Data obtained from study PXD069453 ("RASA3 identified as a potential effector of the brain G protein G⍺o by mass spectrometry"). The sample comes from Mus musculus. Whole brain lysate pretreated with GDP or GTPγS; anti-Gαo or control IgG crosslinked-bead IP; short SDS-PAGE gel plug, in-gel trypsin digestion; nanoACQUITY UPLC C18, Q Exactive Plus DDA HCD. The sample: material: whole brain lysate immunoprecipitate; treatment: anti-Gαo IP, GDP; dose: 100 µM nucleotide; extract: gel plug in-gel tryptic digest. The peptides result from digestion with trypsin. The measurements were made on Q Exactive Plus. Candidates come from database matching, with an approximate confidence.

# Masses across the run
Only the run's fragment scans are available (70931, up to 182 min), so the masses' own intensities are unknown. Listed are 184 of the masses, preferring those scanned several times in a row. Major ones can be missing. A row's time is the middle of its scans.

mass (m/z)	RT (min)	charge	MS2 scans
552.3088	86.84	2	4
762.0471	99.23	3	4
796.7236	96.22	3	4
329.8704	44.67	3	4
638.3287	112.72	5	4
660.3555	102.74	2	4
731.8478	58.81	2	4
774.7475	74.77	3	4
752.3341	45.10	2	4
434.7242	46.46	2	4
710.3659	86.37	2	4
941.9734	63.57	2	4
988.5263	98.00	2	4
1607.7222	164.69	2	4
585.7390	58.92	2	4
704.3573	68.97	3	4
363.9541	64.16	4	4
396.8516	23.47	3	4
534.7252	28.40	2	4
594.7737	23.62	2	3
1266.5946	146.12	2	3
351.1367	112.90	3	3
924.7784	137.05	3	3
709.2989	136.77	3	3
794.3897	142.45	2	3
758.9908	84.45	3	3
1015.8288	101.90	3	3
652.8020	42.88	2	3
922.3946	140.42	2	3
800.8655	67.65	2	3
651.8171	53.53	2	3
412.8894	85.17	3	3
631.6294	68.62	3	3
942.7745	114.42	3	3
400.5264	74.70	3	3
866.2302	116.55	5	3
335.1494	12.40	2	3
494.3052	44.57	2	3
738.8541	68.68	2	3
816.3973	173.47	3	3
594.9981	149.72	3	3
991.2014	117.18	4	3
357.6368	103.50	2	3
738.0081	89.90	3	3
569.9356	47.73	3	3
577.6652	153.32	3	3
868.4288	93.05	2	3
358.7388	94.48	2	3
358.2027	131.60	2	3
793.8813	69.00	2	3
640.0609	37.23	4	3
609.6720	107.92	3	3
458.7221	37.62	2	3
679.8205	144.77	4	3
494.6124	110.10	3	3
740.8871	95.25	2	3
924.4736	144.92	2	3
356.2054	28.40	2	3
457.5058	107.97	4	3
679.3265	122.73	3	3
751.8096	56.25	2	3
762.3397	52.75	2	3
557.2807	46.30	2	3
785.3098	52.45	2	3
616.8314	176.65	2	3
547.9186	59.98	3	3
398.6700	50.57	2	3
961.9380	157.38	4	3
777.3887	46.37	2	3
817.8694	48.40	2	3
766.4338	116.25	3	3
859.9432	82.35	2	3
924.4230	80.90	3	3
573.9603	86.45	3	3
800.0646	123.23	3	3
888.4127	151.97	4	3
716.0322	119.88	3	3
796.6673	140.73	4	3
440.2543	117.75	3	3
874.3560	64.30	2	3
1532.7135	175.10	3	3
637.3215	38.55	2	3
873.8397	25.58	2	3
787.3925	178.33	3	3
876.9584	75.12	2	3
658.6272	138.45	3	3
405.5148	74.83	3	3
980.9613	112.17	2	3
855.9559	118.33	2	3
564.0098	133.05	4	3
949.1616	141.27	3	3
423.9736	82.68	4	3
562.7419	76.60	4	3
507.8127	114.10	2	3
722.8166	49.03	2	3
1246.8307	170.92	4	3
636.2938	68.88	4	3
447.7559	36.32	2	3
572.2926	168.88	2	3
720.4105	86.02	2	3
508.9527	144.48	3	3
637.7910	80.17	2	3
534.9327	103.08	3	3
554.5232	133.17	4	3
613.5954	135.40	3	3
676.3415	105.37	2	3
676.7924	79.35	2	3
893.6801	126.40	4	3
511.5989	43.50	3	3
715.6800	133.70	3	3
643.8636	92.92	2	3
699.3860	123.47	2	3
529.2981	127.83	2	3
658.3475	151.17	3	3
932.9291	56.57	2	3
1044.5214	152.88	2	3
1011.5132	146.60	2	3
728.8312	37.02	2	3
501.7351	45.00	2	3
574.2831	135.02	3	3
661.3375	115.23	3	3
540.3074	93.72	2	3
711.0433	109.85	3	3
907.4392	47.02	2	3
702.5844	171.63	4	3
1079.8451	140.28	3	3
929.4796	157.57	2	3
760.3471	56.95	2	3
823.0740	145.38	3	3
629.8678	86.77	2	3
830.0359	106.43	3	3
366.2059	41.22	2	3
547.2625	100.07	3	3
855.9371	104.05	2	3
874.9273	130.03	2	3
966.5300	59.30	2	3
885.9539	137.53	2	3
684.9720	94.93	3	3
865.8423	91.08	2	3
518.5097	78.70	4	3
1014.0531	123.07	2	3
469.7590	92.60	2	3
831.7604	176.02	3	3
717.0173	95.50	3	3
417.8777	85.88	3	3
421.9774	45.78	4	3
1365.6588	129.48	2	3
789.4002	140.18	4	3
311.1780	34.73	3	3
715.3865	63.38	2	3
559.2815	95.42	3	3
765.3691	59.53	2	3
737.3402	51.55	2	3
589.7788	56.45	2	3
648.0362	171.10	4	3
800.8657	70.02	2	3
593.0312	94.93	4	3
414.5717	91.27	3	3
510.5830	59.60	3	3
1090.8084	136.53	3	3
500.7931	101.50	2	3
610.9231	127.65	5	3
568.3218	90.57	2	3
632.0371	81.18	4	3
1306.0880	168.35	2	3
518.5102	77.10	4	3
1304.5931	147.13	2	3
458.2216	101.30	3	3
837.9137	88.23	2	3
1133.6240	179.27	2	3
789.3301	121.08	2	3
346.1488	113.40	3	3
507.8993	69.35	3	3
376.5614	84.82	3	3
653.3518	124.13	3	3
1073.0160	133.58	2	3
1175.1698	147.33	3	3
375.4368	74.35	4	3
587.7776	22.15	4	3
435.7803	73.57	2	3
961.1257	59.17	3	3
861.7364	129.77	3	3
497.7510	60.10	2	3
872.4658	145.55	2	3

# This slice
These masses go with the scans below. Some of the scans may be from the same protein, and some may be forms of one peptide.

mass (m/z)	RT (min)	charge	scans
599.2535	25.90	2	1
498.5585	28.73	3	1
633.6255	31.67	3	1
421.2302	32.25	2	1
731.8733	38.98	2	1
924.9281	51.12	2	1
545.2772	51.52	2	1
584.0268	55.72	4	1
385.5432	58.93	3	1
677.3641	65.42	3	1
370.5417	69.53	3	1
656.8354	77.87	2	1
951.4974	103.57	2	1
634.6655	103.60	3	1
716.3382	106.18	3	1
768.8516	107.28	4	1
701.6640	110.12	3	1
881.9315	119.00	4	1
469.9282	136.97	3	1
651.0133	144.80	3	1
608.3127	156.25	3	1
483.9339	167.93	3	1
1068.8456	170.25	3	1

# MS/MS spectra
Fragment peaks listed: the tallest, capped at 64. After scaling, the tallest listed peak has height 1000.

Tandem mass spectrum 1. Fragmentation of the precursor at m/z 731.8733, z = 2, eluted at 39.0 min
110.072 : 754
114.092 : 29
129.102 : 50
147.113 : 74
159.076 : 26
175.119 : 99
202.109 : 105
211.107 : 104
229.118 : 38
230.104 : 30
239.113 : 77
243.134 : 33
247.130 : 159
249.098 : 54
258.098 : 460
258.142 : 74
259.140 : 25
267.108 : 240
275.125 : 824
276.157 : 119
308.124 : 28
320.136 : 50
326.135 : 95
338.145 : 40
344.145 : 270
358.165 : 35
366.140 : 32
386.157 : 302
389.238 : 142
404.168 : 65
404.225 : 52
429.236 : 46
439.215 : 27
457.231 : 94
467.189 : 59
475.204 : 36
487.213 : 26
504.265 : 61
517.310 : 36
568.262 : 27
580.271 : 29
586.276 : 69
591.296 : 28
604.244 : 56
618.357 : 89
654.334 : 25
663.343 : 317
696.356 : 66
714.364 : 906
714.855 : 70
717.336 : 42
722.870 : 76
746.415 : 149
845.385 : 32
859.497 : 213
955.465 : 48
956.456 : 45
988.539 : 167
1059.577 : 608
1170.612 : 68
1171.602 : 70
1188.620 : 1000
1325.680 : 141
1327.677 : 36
Top hit: HHEAEIQTLQTR - high
Interpreted peaks:
- 175.119: y(1)
- 404.225: y(3)
- 517.310: y(4)
- 618.357: y(5)
- 746.415: y(6)
- 859.497: y(7)
- 988.539: y(8)
- 1059.577: y(9)
- 1188.620: y(10)
- 1325.680: y(11)
- 663.343: y(11)++
- 275.125: b(2)
- 404.168: b(3)
- 475.204: b(4)
- 604.244: b(5)
- 717.336: b(6)
- 845.385: b(7)
- 259.140: y(2)-NH3
- 1170.612: y(10)-H2O
- 1171.602: y(10)-NH3
- 654.334: y(11)-H2O++
- 386.157: b(3)-H2O
- 247.130: a(2)
- 722.870: prec-H2O++
- 239.113: internal-HE-CO
- 243.134: internal-EI
- 249.098: internal-HE-H2O
- 267.108: internal-HE
- 320.136: internal-HEA-H2O
- 338.145: internal-HEA
- 467.189: internal-HEAE
- 110.072: H immonium

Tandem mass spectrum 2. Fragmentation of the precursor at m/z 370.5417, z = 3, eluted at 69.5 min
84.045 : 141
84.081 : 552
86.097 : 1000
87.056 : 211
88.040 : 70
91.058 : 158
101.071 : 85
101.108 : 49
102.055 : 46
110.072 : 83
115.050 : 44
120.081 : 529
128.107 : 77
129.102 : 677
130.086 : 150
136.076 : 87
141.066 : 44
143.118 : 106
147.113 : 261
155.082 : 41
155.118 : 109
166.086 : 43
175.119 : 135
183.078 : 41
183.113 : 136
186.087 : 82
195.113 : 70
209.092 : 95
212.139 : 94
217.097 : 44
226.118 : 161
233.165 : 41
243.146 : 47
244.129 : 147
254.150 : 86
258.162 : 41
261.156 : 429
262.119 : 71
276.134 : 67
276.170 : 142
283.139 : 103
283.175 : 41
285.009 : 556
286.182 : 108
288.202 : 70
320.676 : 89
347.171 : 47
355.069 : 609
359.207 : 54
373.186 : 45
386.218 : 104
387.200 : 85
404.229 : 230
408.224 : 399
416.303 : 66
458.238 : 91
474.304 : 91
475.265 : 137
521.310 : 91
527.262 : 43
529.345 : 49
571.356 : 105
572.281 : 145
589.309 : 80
Top hit: KFQANIFNK - high
Interpreted peaks:
- 147.113: y(1)
- 261.156: y(2)
- 408.224: y(3)
- 521.310: y(4)
- 276.170: b(2)
- 404.229: b(3)
- 475.265: b(4)
- 589.309: b(5)
- 129.102: y(1)-H2O
- 130.086: y(1)-NH3
- 243.146: y(2)-H2O
- 244.129: y(2)-NH3
- 258.162: b(2)-H2O
- 386.218: b(3)-H2O
- 387.200: b(3)-NH3
- 458.238: b(4)-NH3
- 572.281: b(5)-NH3
- 101.108: a(1)
- 186.087: internal-AN
- 262.119: internal-FN
- 276.134: internal-FQ
- 347.171: internal-FQA
- 84.045: Q-NH3 immonium
- 84.081: K-NH3 immonium
- 86.097: L/I immonium
- 87.056: N immonium
- 101.071: Q immonium
- 120.081: F immonium

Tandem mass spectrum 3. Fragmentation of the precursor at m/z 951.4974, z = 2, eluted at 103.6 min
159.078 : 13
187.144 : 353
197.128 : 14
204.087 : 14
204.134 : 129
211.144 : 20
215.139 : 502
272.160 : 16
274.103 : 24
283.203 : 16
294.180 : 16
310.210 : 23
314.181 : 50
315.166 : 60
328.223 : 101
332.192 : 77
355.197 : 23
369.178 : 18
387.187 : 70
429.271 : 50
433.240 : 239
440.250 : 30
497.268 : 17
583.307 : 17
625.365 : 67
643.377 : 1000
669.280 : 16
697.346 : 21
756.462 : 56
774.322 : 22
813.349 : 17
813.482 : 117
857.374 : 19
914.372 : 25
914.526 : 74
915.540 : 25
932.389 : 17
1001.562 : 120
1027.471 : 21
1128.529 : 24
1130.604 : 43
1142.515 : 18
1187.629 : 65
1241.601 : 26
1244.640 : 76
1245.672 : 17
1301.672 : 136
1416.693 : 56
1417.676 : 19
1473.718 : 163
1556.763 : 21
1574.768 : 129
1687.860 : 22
Top hit: TLLTGDGGGESTGLPLTQGK - high
Interpreted peaks:
- 204.134: y(2)
- 332.192: y(3)
- 433.240: y(4)
- 643.377: y(6)
- 756.462: y(7)
- 813.482: y(8)
- 914.526: y(9)
- 1001.562: y(10)
- 1130.604: y(11)
- 1187.629: y(12)
- 1244.640: y(13)
- 1301.672: y(14)
- 1416.693: y(15)
- 1473.718: y(16)
- 1574.768: y(17)
- 1687.860: y(18)
- 215.139: b(2)
- 328.223: b(3)
- 429.271: b(4)
- 314.181: y(3)-H2O
- 315.166: y(3)-NH3
- 625.365: y(6)-H2O
- 1556.763: y(17)-H2O
- 197.128: b(2)-H2O
- 310.210: b(3)-H2O
- 583.307: b(6)-H2O
- 697.346: b(8)-H2O
- 1241.601: b(14)-H2O
- 187.144: a(2)
- 159.078: internal-TG
- 211.144: internal-LP
- 272.160: internal-LTG
- 274.103: internal-TGD
- 387.187: internal-LTGD
- 440.250: internal-PLTQ
- 497.268: internal-PLTQG

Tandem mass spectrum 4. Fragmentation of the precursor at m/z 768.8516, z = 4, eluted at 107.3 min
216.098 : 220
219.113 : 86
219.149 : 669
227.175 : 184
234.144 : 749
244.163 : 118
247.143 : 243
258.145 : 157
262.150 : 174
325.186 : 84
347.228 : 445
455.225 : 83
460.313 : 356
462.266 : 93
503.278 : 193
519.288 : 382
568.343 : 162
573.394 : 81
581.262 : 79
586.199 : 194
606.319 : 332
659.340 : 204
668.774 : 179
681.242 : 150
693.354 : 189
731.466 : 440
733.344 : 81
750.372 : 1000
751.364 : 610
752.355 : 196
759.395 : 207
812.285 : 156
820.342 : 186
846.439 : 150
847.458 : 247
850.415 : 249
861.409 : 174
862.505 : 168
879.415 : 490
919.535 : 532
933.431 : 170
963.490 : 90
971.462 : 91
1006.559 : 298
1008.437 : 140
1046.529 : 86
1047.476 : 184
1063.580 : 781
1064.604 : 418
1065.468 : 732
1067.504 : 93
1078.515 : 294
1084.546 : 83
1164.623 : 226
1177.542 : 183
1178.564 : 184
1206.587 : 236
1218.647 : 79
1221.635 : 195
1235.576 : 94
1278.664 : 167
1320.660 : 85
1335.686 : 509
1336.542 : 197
Top hit: VFPGFPHSQPEDEDPSAGLGEEGSSGSLSR - fairly high
Interpreted peaks:
- 262.150: y(2)
- 462.266: y(4)
- 519.288: y(5)
- 606.319: y(6)
- 693.354: y(7)
- 750.372: y(8)
- 879.415: y(9)
- 1178.564: y(12)
- 1235.576: y(13)
- 247.143: b(2)
- 733.344: y(8)-NH3
- 861.409: y(9)-H2O
- 1047.476: y(11)-H2O
- 219.149: a(2)
- 216.098: internal-SAG
- 258.145: internal-GSL
- 586.199: internal-PEDED

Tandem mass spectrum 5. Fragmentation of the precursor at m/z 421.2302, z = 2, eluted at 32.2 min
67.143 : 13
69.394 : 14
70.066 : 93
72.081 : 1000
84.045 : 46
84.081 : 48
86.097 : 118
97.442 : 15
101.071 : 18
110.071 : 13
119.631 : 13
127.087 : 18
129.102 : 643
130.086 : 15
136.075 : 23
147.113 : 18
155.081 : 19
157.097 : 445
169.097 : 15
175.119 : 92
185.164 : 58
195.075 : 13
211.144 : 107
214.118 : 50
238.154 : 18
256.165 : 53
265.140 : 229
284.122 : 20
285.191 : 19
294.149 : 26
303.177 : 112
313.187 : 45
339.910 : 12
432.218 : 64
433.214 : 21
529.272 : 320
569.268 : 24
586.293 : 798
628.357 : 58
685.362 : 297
Top hit: GVVGPQ[+0.9840]GAR - high
Interpreted peaks:
- 175.119: y(1)
- 303.177: y(3)
- 432.218: y(4)
- 529.272: y(5)
- 265.140: y(5)++
- 586.293: y(6)
- 685.362: y(7)
- 157.097: b(2)
- 256.165: b(3)
- 313.187: b(4)
- 569.268: y(6)-NH3
- 238.154: b(3)-H2O
- 129.102: a(2)
- 285.191: a(4)
- 127.087: internal-GP-CO
- 155.081: internal-GP
- 284.122: internal-GPQ[+0.9840]
- 70.066: P immonium
- 72.081: V immonium

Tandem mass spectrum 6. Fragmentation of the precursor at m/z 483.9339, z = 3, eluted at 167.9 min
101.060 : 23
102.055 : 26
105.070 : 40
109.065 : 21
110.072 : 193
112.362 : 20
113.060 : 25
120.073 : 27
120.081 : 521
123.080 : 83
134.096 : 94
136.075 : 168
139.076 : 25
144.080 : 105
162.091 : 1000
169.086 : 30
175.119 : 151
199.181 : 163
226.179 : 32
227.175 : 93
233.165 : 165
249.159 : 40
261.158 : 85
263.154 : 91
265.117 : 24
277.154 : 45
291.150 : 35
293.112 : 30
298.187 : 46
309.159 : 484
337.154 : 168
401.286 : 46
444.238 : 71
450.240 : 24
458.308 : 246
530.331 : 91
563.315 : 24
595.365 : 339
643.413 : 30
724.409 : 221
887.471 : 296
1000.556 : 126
Top hit: [+42.0106]-FFILYEHGLLR - medium
Interpreted peaks:
- 175.119: y(1)
- 401.286: y(3)
- 458.308: y(4)
- 595.365: y(5)
- 298.187: y(5)++
- 724.409: y(6)
- 887.471: y(7)
- 444.238: y(7)++
- 1000.556: y(8)
- 337.154: b(2)
- 450.240: b(3)
- 162.091: a(1)
- 309.159: a(2)
- 199.181: internal-IL-CO
- 227.175: internal-IL
- 233.165: internal-FI-CO
- 249.159: internal-LY-CO
- 261.158: internal-FI
- 265.117: internal-YE-CO
- 277.154: internal-LY
- 293.112: internal-YE
- 102.055: E immonium
- 110.072: H immonium
- 120.081: F immonium
- 136.075: Y immonium

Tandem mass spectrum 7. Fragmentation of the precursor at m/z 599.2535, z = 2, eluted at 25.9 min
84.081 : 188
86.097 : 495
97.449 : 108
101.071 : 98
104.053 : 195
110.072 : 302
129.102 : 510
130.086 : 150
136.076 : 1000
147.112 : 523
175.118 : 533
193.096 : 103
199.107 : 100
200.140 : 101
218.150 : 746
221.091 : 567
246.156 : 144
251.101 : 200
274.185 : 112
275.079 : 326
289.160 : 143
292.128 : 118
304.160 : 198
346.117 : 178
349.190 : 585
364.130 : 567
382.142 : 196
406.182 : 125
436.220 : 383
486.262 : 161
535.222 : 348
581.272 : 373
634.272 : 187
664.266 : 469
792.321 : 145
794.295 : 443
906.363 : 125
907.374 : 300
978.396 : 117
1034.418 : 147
Top hit: YGANQEEC[+57.0215]AR - high
Interpreted peaks:
- 175.118: y(1)
- 246.156: y(2)
- 406.182: y(3)
- 535.222: y(4)
- 664.266: y(5)
- 906.363: y(7)
- 1034.418: y(9)
- 221.091: b(2)
- 292.128: b(3)
- 792.321: b(7)
- 193.096: a(2)
- 101.071: Q immonium
- 136.076: Y immonium

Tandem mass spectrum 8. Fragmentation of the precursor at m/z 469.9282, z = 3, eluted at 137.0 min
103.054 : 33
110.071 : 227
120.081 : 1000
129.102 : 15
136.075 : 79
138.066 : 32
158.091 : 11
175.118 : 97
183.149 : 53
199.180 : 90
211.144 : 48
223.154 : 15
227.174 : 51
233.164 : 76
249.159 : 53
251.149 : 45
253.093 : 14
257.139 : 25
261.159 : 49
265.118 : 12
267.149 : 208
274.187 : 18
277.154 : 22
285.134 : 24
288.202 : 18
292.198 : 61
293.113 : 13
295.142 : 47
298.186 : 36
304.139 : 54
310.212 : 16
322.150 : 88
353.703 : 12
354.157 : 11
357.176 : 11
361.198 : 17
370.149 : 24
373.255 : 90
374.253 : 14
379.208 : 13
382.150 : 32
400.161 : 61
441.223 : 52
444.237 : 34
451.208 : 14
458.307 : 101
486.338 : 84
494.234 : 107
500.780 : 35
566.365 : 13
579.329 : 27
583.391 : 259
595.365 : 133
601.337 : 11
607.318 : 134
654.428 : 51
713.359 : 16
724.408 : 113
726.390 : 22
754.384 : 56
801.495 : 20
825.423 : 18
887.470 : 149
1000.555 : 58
Top hit: FFILYEHGLLR - fairly high
Interpreted peaks:
- 175.118: y(1)
- 288.202: y(2)
- 458.307: y(4)
- 595.365: y(5)
- 298.186: y(5)++
- 724.408: y(6)
- 887.470: y(7)
- 444.237: y(7)++
- 1000.555: y(8)
- 500.780: y(8)++
- 295.142: b(2)
- 158.091: y(1)-NH3
- 353.703: y(6)-H2O++
- 267.149: a(2)
- 199.180: internal-IL-CO
- 227.174: internal-IL
- 233.164: internal-FI-CO
- 249.159: internal-LY-CO
- 261.159: internal-FI
- 265.118: internal-YE-CO
- 277.154: internal-LY
- 293.113: internal-YE
- 110.071: H immonium
- 120.081: F immonium
- 136.075: Y immonium

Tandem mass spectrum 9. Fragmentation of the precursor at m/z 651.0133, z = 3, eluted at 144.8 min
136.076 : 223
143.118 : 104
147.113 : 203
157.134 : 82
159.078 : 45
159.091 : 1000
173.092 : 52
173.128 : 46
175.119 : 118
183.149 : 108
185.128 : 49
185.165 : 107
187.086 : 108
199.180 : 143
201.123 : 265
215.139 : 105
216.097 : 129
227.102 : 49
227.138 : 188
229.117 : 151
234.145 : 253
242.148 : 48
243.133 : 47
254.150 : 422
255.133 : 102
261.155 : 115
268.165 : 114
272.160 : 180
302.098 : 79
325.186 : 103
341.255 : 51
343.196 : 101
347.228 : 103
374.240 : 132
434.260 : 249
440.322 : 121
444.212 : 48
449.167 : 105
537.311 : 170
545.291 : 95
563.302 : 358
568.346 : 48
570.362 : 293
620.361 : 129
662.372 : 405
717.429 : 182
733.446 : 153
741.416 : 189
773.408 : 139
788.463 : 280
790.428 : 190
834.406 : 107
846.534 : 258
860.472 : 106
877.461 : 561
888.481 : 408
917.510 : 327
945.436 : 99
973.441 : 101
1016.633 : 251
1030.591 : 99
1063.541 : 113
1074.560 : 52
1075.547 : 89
Top hit: KVLVN[+0.9840]GEFWSQVESLSK - fairly high
Interpreted peaks:
- 147.113: y(1)
- 234.145: y(2)
- 347.228: y(3)
- 434.260: y(4)
- 563.302: y(5)
- 662.372: y(6)
- 790.428: y(7)
- 877.461: y(8)
- 1063.541: y(9)
- 341.255: b(3)
- 440.322: b(4)
- 741.416: b(7)
- 888.481: b(8)
- 1074.560: b(9)
- 545.291: y(5)-H2O
- 773.408: y(7)-NH3
- 173.128: internal-SL-CO
- 201.123: internal-SL
- 216.097: internal-SQ
- 229.117: internal-VE
- 302.098: internal-N[+0.9840]GE
- 444.212: internal-SQVE
- 449.167: internal-N[+0.9840]GEF
- 159.091: W immonium

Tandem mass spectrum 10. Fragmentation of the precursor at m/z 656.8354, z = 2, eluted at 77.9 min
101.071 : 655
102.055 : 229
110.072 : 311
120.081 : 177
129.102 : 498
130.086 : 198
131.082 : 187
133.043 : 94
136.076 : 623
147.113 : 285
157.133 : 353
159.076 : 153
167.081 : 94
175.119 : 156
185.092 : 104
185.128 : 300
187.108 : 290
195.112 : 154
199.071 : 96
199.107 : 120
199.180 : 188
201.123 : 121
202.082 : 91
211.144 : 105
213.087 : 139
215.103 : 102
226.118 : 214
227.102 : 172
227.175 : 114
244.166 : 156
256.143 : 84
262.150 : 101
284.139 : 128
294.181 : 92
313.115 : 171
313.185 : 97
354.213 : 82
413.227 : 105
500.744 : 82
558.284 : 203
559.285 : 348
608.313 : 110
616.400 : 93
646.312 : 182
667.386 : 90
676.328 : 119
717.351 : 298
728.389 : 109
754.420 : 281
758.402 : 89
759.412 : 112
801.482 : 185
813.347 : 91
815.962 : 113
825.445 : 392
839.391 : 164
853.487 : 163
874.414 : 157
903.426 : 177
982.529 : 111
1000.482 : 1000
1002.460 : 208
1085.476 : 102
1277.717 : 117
Top hit: ALQPWASPAESR - high
Interpreted peaks:
- 175.119: y(1)
- 262.150: y(2)
- 559.285: y(5)
- 646.312: y(6)
- 717.351: y(7)
- 903.426: y(8)
- 1000.482: y(9)
- 500.744: y(9)++
- 185.128: b(2)
- 313.185: b(3)
- 157.133: a(2)
- 101.071: Q immonium
- 102.055: E immonium
Further peaks fit a co-eluting peptide: SALDKTEELEVSNGHLVK (3+), giving y(1) 147.113, b(2) 159.076, y(6) 667.386, y(7) 754.420, y(8) 853.487, b(8) 874.414, y(9) 982.529

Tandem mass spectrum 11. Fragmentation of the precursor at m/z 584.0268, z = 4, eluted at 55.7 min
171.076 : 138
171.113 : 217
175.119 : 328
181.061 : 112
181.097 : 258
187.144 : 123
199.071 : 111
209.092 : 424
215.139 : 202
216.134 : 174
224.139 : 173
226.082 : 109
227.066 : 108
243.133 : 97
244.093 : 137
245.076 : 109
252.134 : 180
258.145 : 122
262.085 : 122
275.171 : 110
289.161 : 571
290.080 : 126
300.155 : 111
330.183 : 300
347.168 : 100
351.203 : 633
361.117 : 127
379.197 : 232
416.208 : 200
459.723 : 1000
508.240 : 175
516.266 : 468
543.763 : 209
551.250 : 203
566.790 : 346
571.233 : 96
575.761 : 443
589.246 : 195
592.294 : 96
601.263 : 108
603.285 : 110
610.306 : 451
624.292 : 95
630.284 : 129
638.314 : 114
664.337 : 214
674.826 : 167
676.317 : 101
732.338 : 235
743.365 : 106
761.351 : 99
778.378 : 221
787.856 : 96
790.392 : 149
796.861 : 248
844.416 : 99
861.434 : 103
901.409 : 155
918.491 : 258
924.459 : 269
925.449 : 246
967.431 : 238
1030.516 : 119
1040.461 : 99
Top hit: EPGLESKEDESTISGDRVDGGR - high
Interpreted peaks:
- 175.119: y(1)
- 289.161: y(3)
- 252.134: y(5)++
- 330.183: y(6)++
- 416.208: y(8)++
- 459.723: y(9)++
- 516.266: y(10)++
- 566.790: y(11)++
- 610.306: y(12)++
- 674.826: y(13)++
- 732.338: y(14)++
- 796.861: y(15)++
- 603.285: y(17)+++
- 601.263: b(11)++
- 901.409: y(9)-NH3
- 787.856: y(15)-H2O++
- 209.092: b(2)-H2O
- 379.197: b(4)-H2O
- 508.240: b(5)-H2O
- 967.431: b(9)-H2O
- 171.113: internal-GL
- 187.144: internal-TI-CO
- 215.139: internal-TI
- 216.134: internal-SK
- 227.066: internal-ED-H2O
- 243.133: internal-LE
- 245.076: internal-ED
- 258.145: internal-KE
- 300.155: internal-GLE

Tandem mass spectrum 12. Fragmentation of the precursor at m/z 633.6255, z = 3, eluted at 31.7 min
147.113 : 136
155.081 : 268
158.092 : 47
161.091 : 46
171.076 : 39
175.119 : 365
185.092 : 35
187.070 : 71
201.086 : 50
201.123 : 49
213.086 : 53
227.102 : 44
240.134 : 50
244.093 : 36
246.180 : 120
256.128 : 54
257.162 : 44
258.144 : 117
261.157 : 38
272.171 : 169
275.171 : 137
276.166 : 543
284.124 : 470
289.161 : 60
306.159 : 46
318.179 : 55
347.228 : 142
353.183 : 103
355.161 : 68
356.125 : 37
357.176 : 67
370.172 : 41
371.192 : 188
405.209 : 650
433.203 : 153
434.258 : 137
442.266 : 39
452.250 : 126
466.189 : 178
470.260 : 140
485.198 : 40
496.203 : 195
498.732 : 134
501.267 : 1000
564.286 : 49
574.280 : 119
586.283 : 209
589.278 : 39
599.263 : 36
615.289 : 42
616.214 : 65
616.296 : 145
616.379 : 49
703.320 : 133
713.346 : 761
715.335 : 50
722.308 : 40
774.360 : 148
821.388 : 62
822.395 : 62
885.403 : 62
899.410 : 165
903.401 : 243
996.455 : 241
Top hit: STEKQEAEPGEPDPEQK - high
Interpreted peaks:
- 147.113: y(1)
- 275.171: y(2)
- 501.267: y(4)
- 616.296: y(5)
- 713.346: y(6)
- 357.176: y(6)++
- 899.410: y(8)
- 996.455: y(9)
- 498.732: y(9)++
- 574.280: b(5)
- 703.320: b(6)
- 774.360: b(7)
- 903.401: b(8)
- 257.162: y(2)-H2O
- 258.144: y(2)-NH3
- 599.263: y(5)-NH3
- 171.076: b(2)-H2O
- 885.403: b(8)-H2O
- 161.091: a(2)
- 155.081: internal-PG
- 185.092: internal-PD-CO
- 187.070: internal-GE
- 201.086: internal-EA
- 213.086: internal-PD
- 227.102: internal-EP
- 284.124: internal-EPG
- 355.161: internal-PEQ
- 496.203: internal-PGEPD

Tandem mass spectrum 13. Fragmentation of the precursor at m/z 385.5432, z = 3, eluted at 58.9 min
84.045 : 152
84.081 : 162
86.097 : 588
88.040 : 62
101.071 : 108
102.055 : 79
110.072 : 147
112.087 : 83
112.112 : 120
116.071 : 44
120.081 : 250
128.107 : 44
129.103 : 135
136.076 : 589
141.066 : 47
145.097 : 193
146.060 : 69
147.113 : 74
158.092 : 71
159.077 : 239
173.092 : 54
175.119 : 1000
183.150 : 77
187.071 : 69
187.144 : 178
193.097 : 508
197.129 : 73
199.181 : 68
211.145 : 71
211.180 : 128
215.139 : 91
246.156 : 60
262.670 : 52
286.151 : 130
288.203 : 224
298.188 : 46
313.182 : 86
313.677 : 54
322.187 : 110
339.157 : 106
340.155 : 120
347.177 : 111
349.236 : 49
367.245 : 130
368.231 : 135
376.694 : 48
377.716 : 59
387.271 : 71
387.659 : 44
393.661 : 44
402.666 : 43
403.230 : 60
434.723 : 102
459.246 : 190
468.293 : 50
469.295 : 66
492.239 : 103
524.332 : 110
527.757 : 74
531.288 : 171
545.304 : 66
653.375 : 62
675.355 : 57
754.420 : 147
Top hit: DATLTEHVIR - high
Interpreted peaks:
- 175.119: y(1)
- 288.203: y(2)
- 387.271: y(3)
- 524.332: y(4)
- 262.670: y(4)++
- 653.375: y(5)
- 754.420: y(6)
- 377.716: y(6)++
- 187.071: b(2)
- 158.092: y(1)-NH3
- 88.040: a(1)
- 159.077: a(2)
- 84.045: E-H2O immonium
- 86.097: L/I immonium
- 102.055: E immonium
- 110.072: H immonium
- 112.087: R-NH3 immonium

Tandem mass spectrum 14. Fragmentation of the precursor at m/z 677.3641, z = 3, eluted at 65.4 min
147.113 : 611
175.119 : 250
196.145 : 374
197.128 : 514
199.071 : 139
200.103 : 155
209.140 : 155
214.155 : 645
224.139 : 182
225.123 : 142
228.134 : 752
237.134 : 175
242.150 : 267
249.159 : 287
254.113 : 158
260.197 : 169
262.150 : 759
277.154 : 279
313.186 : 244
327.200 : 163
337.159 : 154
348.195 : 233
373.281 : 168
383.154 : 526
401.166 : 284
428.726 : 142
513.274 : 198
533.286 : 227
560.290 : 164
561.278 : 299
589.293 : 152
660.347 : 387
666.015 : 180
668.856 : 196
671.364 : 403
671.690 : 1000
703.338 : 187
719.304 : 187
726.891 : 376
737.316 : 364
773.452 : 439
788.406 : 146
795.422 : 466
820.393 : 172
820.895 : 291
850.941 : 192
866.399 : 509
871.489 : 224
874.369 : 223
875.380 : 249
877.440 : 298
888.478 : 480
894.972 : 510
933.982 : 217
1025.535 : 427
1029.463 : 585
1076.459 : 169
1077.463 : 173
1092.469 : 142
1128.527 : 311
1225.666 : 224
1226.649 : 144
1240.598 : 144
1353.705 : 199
Top hit: QLAQHVQSLHDERDLIK - high
Interpreted peaks:
- 147.113: y(1)
- 260.197: y(2)
- 373.281: y(3)
- 773.452: y(6)
- 888.478: y(7)
- 1025.535: y(8)
- 513.274: y(8)++
- 1225.666: y(10)
- 1353.705: y(11)
- 726.891: y(12)++
- 795.422: y(13)++
- 894.972: y(15)++
- 242.150: b(2)
- 313.186: b(3)
- 850.941: y(14)-NH3++
- 224.139: b(2)-H2O
- 225.123: b(2)-NH3
- 560.290: b(5)-H2O
- 561.278: b(5)-NH3
- 660.347: b(6)-NH3
- 788.406: b(7)-NH3
- 1240.598: b(11)-NH3
- 820.393: b(14)-H2O++
- 820.895: b(14)-NH3++
- 877.440: b(15)-NH3++
- 933.982: b(16)-NH3++
- 214.155: a(2)
- 671.364: prec-H2O+++
- 671.690: prec-NH3+++
- 200.103: internal-AQ
- 209.140: internal-HV-CO
- 237.134: internal-HV
- 337.159: internal-AQH
Further peaks fit a co-eluting peptide: INVYYNEAAGNK (2+), giving b(2) 228.134, b(3) 327.200, y(6) 589.293, y(7) 703.338, y(8) 866.399, y(9) 1029.463, y(10) 1128.527

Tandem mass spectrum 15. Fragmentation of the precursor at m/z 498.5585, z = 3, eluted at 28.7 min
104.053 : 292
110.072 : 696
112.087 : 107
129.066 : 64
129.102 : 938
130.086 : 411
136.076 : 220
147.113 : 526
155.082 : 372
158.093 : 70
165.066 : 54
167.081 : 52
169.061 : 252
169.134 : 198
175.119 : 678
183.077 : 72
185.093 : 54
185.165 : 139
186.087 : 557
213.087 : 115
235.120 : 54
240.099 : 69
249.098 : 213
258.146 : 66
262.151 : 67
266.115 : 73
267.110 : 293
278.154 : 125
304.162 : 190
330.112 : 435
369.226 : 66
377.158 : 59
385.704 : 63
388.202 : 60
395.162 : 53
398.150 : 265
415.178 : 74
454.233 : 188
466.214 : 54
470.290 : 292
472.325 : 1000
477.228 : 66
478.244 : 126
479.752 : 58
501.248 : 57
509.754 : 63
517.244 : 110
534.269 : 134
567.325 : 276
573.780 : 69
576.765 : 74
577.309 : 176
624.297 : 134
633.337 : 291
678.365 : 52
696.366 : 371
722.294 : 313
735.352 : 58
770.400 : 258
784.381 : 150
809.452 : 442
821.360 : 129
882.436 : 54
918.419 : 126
Top hit: [-17.0265]-QAM[+15.9949]EQHHVQQMK - high
Interpreted peaks:
- 147.113: y(1)
- 278.154: y(2)
- 534.269: y(4)
- 633.337: y(5)
- 770.400: y(6)
- 385.704: y(6)++
- 454.233: y(7)++
- 183.077: b(2)
- 330.112: b(3)
- 129.102: y(1)-H2O
- 130.086: y(1)-NH3
- 388.202: y(3)-H2O
- 517.244: y(4)-NH3
- 509.754: y(8)-NH3++
- 573.780: y(9)-H2O++
- 165.066: b(2)-H2O
- 266.115: b(3)-CH4SO
- 155.082: a(2)
- 477.228: prec-CH4SO+++
- 104.053: M immonium
- 110.072: H immonium

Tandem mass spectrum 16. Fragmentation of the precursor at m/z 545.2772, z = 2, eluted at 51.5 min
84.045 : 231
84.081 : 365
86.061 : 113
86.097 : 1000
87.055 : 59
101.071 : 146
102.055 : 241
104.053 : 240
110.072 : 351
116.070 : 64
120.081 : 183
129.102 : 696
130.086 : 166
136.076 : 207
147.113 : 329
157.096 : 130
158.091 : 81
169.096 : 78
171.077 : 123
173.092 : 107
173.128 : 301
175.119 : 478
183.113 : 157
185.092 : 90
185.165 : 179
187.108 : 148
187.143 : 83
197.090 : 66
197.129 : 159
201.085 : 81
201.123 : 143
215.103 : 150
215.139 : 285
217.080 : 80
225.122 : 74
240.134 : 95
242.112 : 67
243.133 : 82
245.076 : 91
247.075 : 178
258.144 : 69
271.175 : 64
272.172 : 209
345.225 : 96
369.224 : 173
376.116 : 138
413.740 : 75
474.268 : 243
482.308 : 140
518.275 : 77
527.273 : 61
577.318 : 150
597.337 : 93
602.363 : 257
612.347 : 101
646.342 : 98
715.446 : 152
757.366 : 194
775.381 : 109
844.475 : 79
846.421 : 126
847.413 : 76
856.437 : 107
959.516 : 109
Top hit: unassigned

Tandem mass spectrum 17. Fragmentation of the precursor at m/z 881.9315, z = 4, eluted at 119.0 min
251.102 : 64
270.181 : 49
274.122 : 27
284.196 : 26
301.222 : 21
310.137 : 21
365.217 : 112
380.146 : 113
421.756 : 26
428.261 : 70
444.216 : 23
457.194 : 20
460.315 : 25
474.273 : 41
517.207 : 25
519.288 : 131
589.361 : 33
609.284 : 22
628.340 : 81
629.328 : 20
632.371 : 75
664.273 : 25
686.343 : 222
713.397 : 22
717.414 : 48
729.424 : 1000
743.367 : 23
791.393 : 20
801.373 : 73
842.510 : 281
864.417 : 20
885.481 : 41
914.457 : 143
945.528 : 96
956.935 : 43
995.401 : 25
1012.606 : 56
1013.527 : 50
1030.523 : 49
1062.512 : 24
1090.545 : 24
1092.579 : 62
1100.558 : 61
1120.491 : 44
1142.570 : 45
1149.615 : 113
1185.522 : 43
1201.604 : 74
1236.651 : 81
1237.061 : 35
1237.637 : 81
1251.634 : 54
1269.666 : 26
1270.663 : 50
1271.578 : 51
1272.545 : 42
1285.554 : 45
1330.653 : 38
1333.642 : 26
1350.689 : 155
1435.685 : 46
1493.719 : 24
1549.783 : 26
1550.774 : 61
Top hit: FVSDS[+79.9663]PKDAKEPLSTTEPTEEGSGILPLGSVTR - low; alternatively FVS[+79.9663]DSPKDAKEPLSTTEPTEEGSGILPLGSVTR - very low; alternatively FVSDSPKDAKEPLS[+79.9663]TTEPTEEGSGILPLGSVTR - very low
The peaks do not settle the modification site.
Interpreted peaks for the leading candidate:
- 519.288: y(5)
- 632.371: y(6)
- 729.424: y(7)
- 365.217: y(7)++
- 842.510: y(8)
- 421.756: y(8)++
- 1012.606: y(10)
- 956.935: b(17)++
- 1120.491: b(20)++
- 1285.554: b(24)++
- 743.367: b(7)-H3PO4
- 284.196: internal-GIL
- 457.194: internal-EPTE

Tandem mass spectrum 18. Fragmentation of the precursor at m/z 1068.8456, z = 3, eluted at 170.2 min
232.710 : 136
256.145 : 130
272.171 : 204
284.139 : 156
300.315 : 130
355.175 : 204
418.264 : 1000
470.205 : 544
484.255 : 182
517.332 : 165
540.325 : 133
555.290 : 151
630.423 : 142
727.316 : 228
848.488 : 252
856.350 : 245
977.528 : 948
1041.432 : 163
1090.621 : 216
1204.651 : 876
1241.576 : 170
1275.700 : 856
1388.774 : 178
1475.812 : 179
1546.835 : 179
Top hit: SLPWADQEEGQDAC[+57.0215]AASLANIESMLVSAIK - fairly high
Interpreted peaks:
- 418.264: y(4)
- 517.332: y(5)
- 630.423: y(6)
- 848.488: y(8)
- 977.528: y(9)
- 1090.621: y(10)
- 1204.651: y(11)
- 1275.700: y(12)
- 1388.774: y(13)
- 1475.812: y(14)
- 1546.835: y(15)
- 484.255: b(4)
- 555.290: b(5)
- 256.145: internal-PW-CO
- 284.139: internal-PW
- 355.175: internal-PWA
- 470.205: internal-PWAD

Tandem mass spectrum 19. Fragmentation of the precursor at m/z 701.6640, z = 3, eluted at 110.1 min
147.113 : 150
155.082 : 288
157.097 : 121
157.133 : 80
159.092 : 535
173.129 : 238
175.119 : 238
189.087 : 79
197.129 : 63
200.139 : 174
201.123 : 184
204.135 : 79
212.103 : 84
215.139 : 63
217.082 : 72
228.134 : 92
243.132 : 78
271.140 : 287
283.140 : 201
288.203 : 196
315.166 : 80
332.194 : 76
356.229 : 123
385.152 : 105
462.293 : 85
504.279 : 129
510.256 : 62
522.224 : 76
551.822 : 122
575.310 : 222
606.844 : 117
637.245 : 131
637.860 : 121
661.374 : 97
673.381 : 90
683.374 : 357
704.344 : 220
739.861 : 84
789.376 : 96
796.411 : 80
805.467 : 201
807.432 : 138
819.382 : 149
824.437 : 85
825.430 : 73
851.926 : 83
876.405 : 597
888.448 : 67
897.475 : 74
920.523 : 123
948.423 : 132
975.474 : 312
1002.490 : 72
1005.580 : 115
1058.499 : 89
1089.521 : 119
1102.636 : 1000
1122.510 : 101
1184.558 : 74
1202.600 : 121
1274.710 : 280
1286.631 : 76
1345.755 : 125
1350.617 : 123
Top hit: DTWFQLQHVDADSEVQGK - fairly high
Interpreted peaks:
- 147.113: y(1)
- 204.135: y(2)
- 332.194: y(3)
- 948.423: y(9)
- 1184.558: y(11)
- 217.082: b(2)
- 315.166: y(3)-NH3
- 704.344: y(13)-H2O++
- 385.152: b(3)-H2O
- 189.087: a(2)
- 159.092: W immonium
Further peaks fit a co-eluting peptide: VGNIEIKDLM[+15.9949]VGDEASELR (3+), giving b(2) 157.097, y(1) 175.119, b(3) 271.140, y(2) 288.203, y(4) 504.279, y(7) 819.382, y(8) 876.405, y(9) 975.474, y(10) 1122.510, y(12) 1350.617

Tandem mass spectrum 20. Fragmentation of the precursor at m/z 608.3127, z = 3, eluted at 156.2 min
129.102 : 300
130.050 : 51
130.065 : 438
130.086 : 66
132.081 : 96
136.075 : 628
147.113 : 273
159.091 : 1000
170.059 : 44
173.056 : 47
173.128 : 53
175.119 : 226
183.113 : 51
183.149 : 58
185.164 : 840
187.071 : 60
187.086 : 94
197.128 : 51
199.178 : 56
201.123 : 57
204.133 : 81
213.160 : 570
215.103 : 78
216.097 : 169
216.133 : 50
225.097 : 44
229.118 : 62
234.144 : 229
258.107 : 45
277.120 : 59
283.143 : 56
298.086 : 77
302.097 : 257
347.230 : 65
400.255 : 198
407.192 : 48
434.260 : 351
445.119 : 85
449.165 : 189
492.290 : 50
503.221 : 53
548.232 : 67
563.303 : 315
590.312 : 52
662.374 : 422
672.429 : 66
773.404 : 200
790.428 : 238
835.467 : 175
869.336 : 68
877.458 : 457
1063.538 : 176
Against scan 9, this peptide measures about 128.10 Da lighter. Shared peaks include scan 9's y(2), y(3), y(4), y(5), y(6), y(7), y(8) and y(9). Shifted by that mass: that scan's b(3) to 213.160 (b(2) here).
Top hit: VLVN[+0.9840]GEFWSQVESLSK - fairly high
Interpreted peaks:
- 147.113: y(1)
- 234.144: y(2)
- 347.230: y(3)
- 434.260: y(4)
- 563.303: y(5)
- 662.374: y(6)
- 790.428: y(7)
- 877.458: y(8)
- 1063.538: y(9)
- 213.160: b(2)
- 129.102: y(1)-H2O
- 130.086: y(1)-NH3
- 216.133: y(2)-H2O
- 773.404: y(7)-NH3
- 185.164: a(2)
- 173.056: internal-N[+0.9840]G
- 173.128: internal-SL-CO
- 183.113: internal-SL-H2O
- 187.071: internal-GE
- 201.123: internal-SL
- 215.103: internal-VN[+0.9840]
- 216.097: internal-SQ
- 229.118: internal-VE
- 277.120: internal-EF
- 302.097: internal-N[+0.9840]GE
- 449.165: internal-N[+0.9840]GEF
- 159.091: W immonium

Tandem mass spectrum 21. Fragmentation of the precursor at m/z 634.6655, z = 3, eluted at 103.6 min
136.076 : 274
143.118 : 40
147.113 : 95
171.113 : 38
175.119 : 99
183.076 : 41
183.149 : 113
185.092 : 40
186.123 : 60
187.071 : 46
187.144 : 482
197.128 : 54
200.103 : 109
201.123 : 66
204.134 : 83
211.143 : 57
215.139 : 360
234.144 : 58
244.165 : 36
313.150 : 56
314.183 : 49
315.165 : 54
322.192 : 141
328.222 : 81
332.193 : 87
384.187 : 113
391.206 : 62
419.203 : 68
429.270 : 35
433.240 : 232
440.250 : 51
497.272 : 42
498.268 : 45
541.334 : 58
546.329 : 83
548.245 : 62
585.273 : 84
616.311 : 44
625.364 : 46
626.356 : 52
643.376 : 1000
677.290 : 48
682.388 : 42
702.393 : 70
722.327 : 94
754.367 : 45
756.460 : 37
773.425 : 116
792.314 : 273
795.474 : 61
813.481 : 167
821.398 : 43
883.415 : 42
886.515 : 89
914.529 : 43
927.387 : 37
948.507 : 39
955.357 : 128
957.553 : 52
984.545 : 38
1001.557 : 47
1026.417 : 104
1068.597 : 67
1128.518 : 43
Same neutral mass as scan 3, in a different charge state and at about the same time. The peaks in common include scan 3's y(2), y(3), y(4), y(6), y(7), y(8), y(9) and y(10).
Top hit: TLLTGDGGGESTGLPLTQGK - high
Interpreted peaks:
- 147.113: y(1)
- 204.134: y(2)
- 332.193: y(3)
- 433.240: y(4)
- 546.329: y(5)
- 643.376: y(6)
- 322.192: y(6)++
- 756.460: y(7)
- 813.481: y(8)
- 914.529: y(9)
- 1001.557: y(10)
- 215.139: b(2)
- 328.222: b(3)
- 429.270: b(4)
- 186.123: y(2)-H2O
- 314.183: y(3)-H2O
- 315.165: y(3)-NH3
- 625.364: y(6)-H2O
- 626.356: y(6)-NH3
- 795.474: y(8)-H2O
- 197.128: b(2)-H2O
- 754.367: b(9)-H2O
- 883.415: b(10)-H2O
- 1128.518: b(13)-H2O
- 187.144: a(2)
- 143.118: internal-GL-CO
- 171.113: internal-GL
- 183.149: internal-LP-CO
- 187.071: internal-GE
- 211.143: internal-LP
- 440.250: internal-PLTQ
- 497.272: internal-PLTQG

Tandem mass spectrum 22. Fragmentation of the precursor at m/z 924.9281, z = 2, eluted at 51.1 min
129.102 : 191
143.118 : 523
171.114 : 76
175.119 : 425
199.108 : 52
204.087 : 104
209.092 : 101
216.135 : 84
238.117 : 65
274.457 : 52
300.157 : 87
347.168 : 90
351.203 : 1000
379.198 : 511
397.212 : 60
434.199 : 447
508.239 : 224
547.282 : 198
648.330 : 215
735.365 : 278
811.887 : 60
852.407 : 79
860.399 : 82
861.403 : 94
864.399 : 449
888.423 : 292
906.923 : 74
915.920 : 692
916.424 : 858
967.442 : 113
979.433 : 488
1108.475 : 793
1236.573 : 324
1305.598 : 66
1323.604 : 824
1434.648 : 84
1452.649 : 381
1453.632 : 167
Top hit: EPGLESKEDESTISGDR - high
Interpreted peaks:
- 175.119: y(1)
- 347.168: y(3)
- 434.199: y(4)
- 547.282: y(5)
- 648.330: y(6)
- 735.365: y(7)
- 864.399: y(8)
- 979.433: y(9)
- 1108.475: y(10)
- 1236.573: y(11)
- 1323.604: y(12)
- 1452.649: y(13)
- 811.887: y(15)++
- 860.399: y(16)++
- 397.212: b(4)
- 1305.598: y(12)-H2O
- 1434.648: y(13)-H2O
- 209.092: b(2)-H2O
- 379.198: b(4)-H2O
- 508.239: b(5)-H2O
- 852.407: b(8)-H2O
- 967.442: b(9)-H2O
- 199.108: a(2)
- 915.920: prec-H2O++
- 916.424: prec-NH3++
- 143.118: internal-GL-CO
- 171.114: internal-GL
- 216.135: internal-SK
- 300.157: internal-GLE

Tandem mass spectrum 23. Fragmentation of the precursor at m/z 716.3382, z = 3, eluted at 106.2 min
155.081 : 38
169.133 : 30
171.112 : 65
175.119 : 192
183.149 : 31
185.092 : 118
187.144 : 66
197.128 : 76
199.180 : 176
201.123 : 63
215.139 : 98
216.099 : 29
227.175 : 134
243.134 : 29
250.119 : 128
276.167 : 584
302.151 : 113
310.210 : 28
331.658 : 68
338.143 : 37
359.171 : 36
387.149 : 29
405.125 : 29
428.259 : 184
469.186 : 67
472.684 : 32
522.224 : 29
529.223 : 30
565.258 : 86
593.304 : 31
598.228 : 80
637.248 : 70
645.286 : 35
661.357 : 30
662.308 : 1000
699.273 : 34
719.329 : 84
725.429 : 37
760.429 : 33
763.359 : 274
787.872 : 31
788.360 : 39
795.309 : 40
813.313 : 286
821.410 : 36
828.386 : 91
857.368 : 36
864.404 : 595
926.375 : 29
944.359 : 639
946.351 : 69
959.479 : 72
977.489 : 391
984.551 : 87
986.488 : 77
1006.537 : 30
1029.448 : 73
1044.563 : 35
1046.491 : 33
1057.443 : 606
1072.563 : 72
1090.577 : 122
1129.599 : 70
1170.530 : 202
Top hit: AEHMETNMLILTTPSSDTR - fairly high
Interpreted peaks:
- 175.119: y(1)
- 276.167: y(2)
- 565.258: y(5)
- 662.308: y(6)
- 331.658: y(6)++
- 763.359: y(7)
- 864.404: y(8)
- 977.489: y(9)
- 1090.577: y(10)
- 338.143: b(3)
- 469.186: b(4)
- 598.228: b(5)
- 699.273: b(6)
- 813.313: b(7)
- 944.359: b(8)
- 472.684: b(8)++
- 1057.443: b(9)
- 529.223: b(9)++
- 1170.530: b(10)
- 645.286: y(6)-NH3
- 959.479: y(9)-H2O
- 1072.563: y(10)-H2O
- 795.309: b(7)-H2O
- 1029.448: a(9)
- 185.092: internal-PS
- 187.144: internal-LT-CO
- 197.128: internal-LT-H2O
- 199.180: internal-LI-CO
- 215.139: internal-LT
- 216.099: internal-TN
- 227.175: internal-LI
- 387.149: internal-PSSD

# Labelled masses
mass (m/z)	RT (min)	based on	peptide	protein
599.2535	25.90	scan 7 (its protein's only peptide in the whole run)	YGANQEEC[+57.0215]AR	Ksr2 (rests on one peptide)
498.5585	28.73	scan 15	[-17.0265]-QAM[+15.9949]EQHHVQQMK	Mprip
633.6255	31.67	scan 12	STEKQEAEPGEPDPEQK	Mprip
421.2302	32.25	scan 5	GVVGPQ[+0.9840]GAR	Col1a2
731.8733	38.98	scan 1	HHEAEIQTLQTR	Mprip
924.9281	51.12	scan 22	EPGLESKEDESTISGDR	Mprip
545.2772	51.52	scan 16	no label	-
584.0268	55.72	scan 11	EPGLESKEDESTISGDRVDGGR	Mprip
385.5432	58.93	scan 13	DATLTEHVIR	Ppp2r5b
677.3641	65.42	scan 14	QLAQHVQSLHDERDLIK	Mprip
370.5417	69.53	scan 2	KFQANIFNK	Mprip
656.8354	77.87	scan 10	ALQPWASPAESR	Mprip
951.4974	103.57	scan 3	TLLTGDGGGESTGLPLTQGK	Mprip
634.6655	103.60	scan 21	TLLTGDGGGESTGLPLTQGK	Mprip
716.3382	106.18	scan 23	AEHMETNMLILTTPSSDTR	Mprip
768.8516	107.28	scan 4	VFPGFPHSQPEDEDPSAGLGEEGSSGSLSR	Mprip
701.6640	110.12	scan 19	DTWFQLQHVDADSEVQGK	Rasa3
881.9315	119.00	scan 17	FVSDS[+79.9663]PKDAKEPLSTTEPTEEGSGILPLGSVTR (uncertain)	Mprip, if the peptide is right
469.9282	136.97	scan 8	FFILYEHGLLR	Mprip
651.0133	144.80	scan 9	KVLVN[+0.9840]GEFWSQVESLSK	Mprip
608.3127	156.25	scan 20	VLVN[+0.9840]GEFWSQVESLSK	Mprip
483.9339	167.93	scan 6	[+42.0106]-FFILYEHGLLR (uncertain)	Mprip, if the peptide is right
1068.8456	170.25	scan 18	SLPWADQEEGQDAC[+57.0215]AASLANIESMLVSAIK	Mprip

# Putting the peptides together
- Scans 1, 2, 3, 4, 8, 9, 10, 11, 12, 14, 15, 18, 20, 21, 22 and 23: 15 peptides of Myosin phosphatase Rho-interacting protein (Mprip, Q5SWZ5). These scans cover residues 11-19, 73-83, 239-260, 315-333, 473-489, 739-750, 940-956, 1097-1126, 1328-1369, 1464-1480, 1828-1839 and 2109-2128 of its 2269 residues. Scans 6 and 17 may belong here too.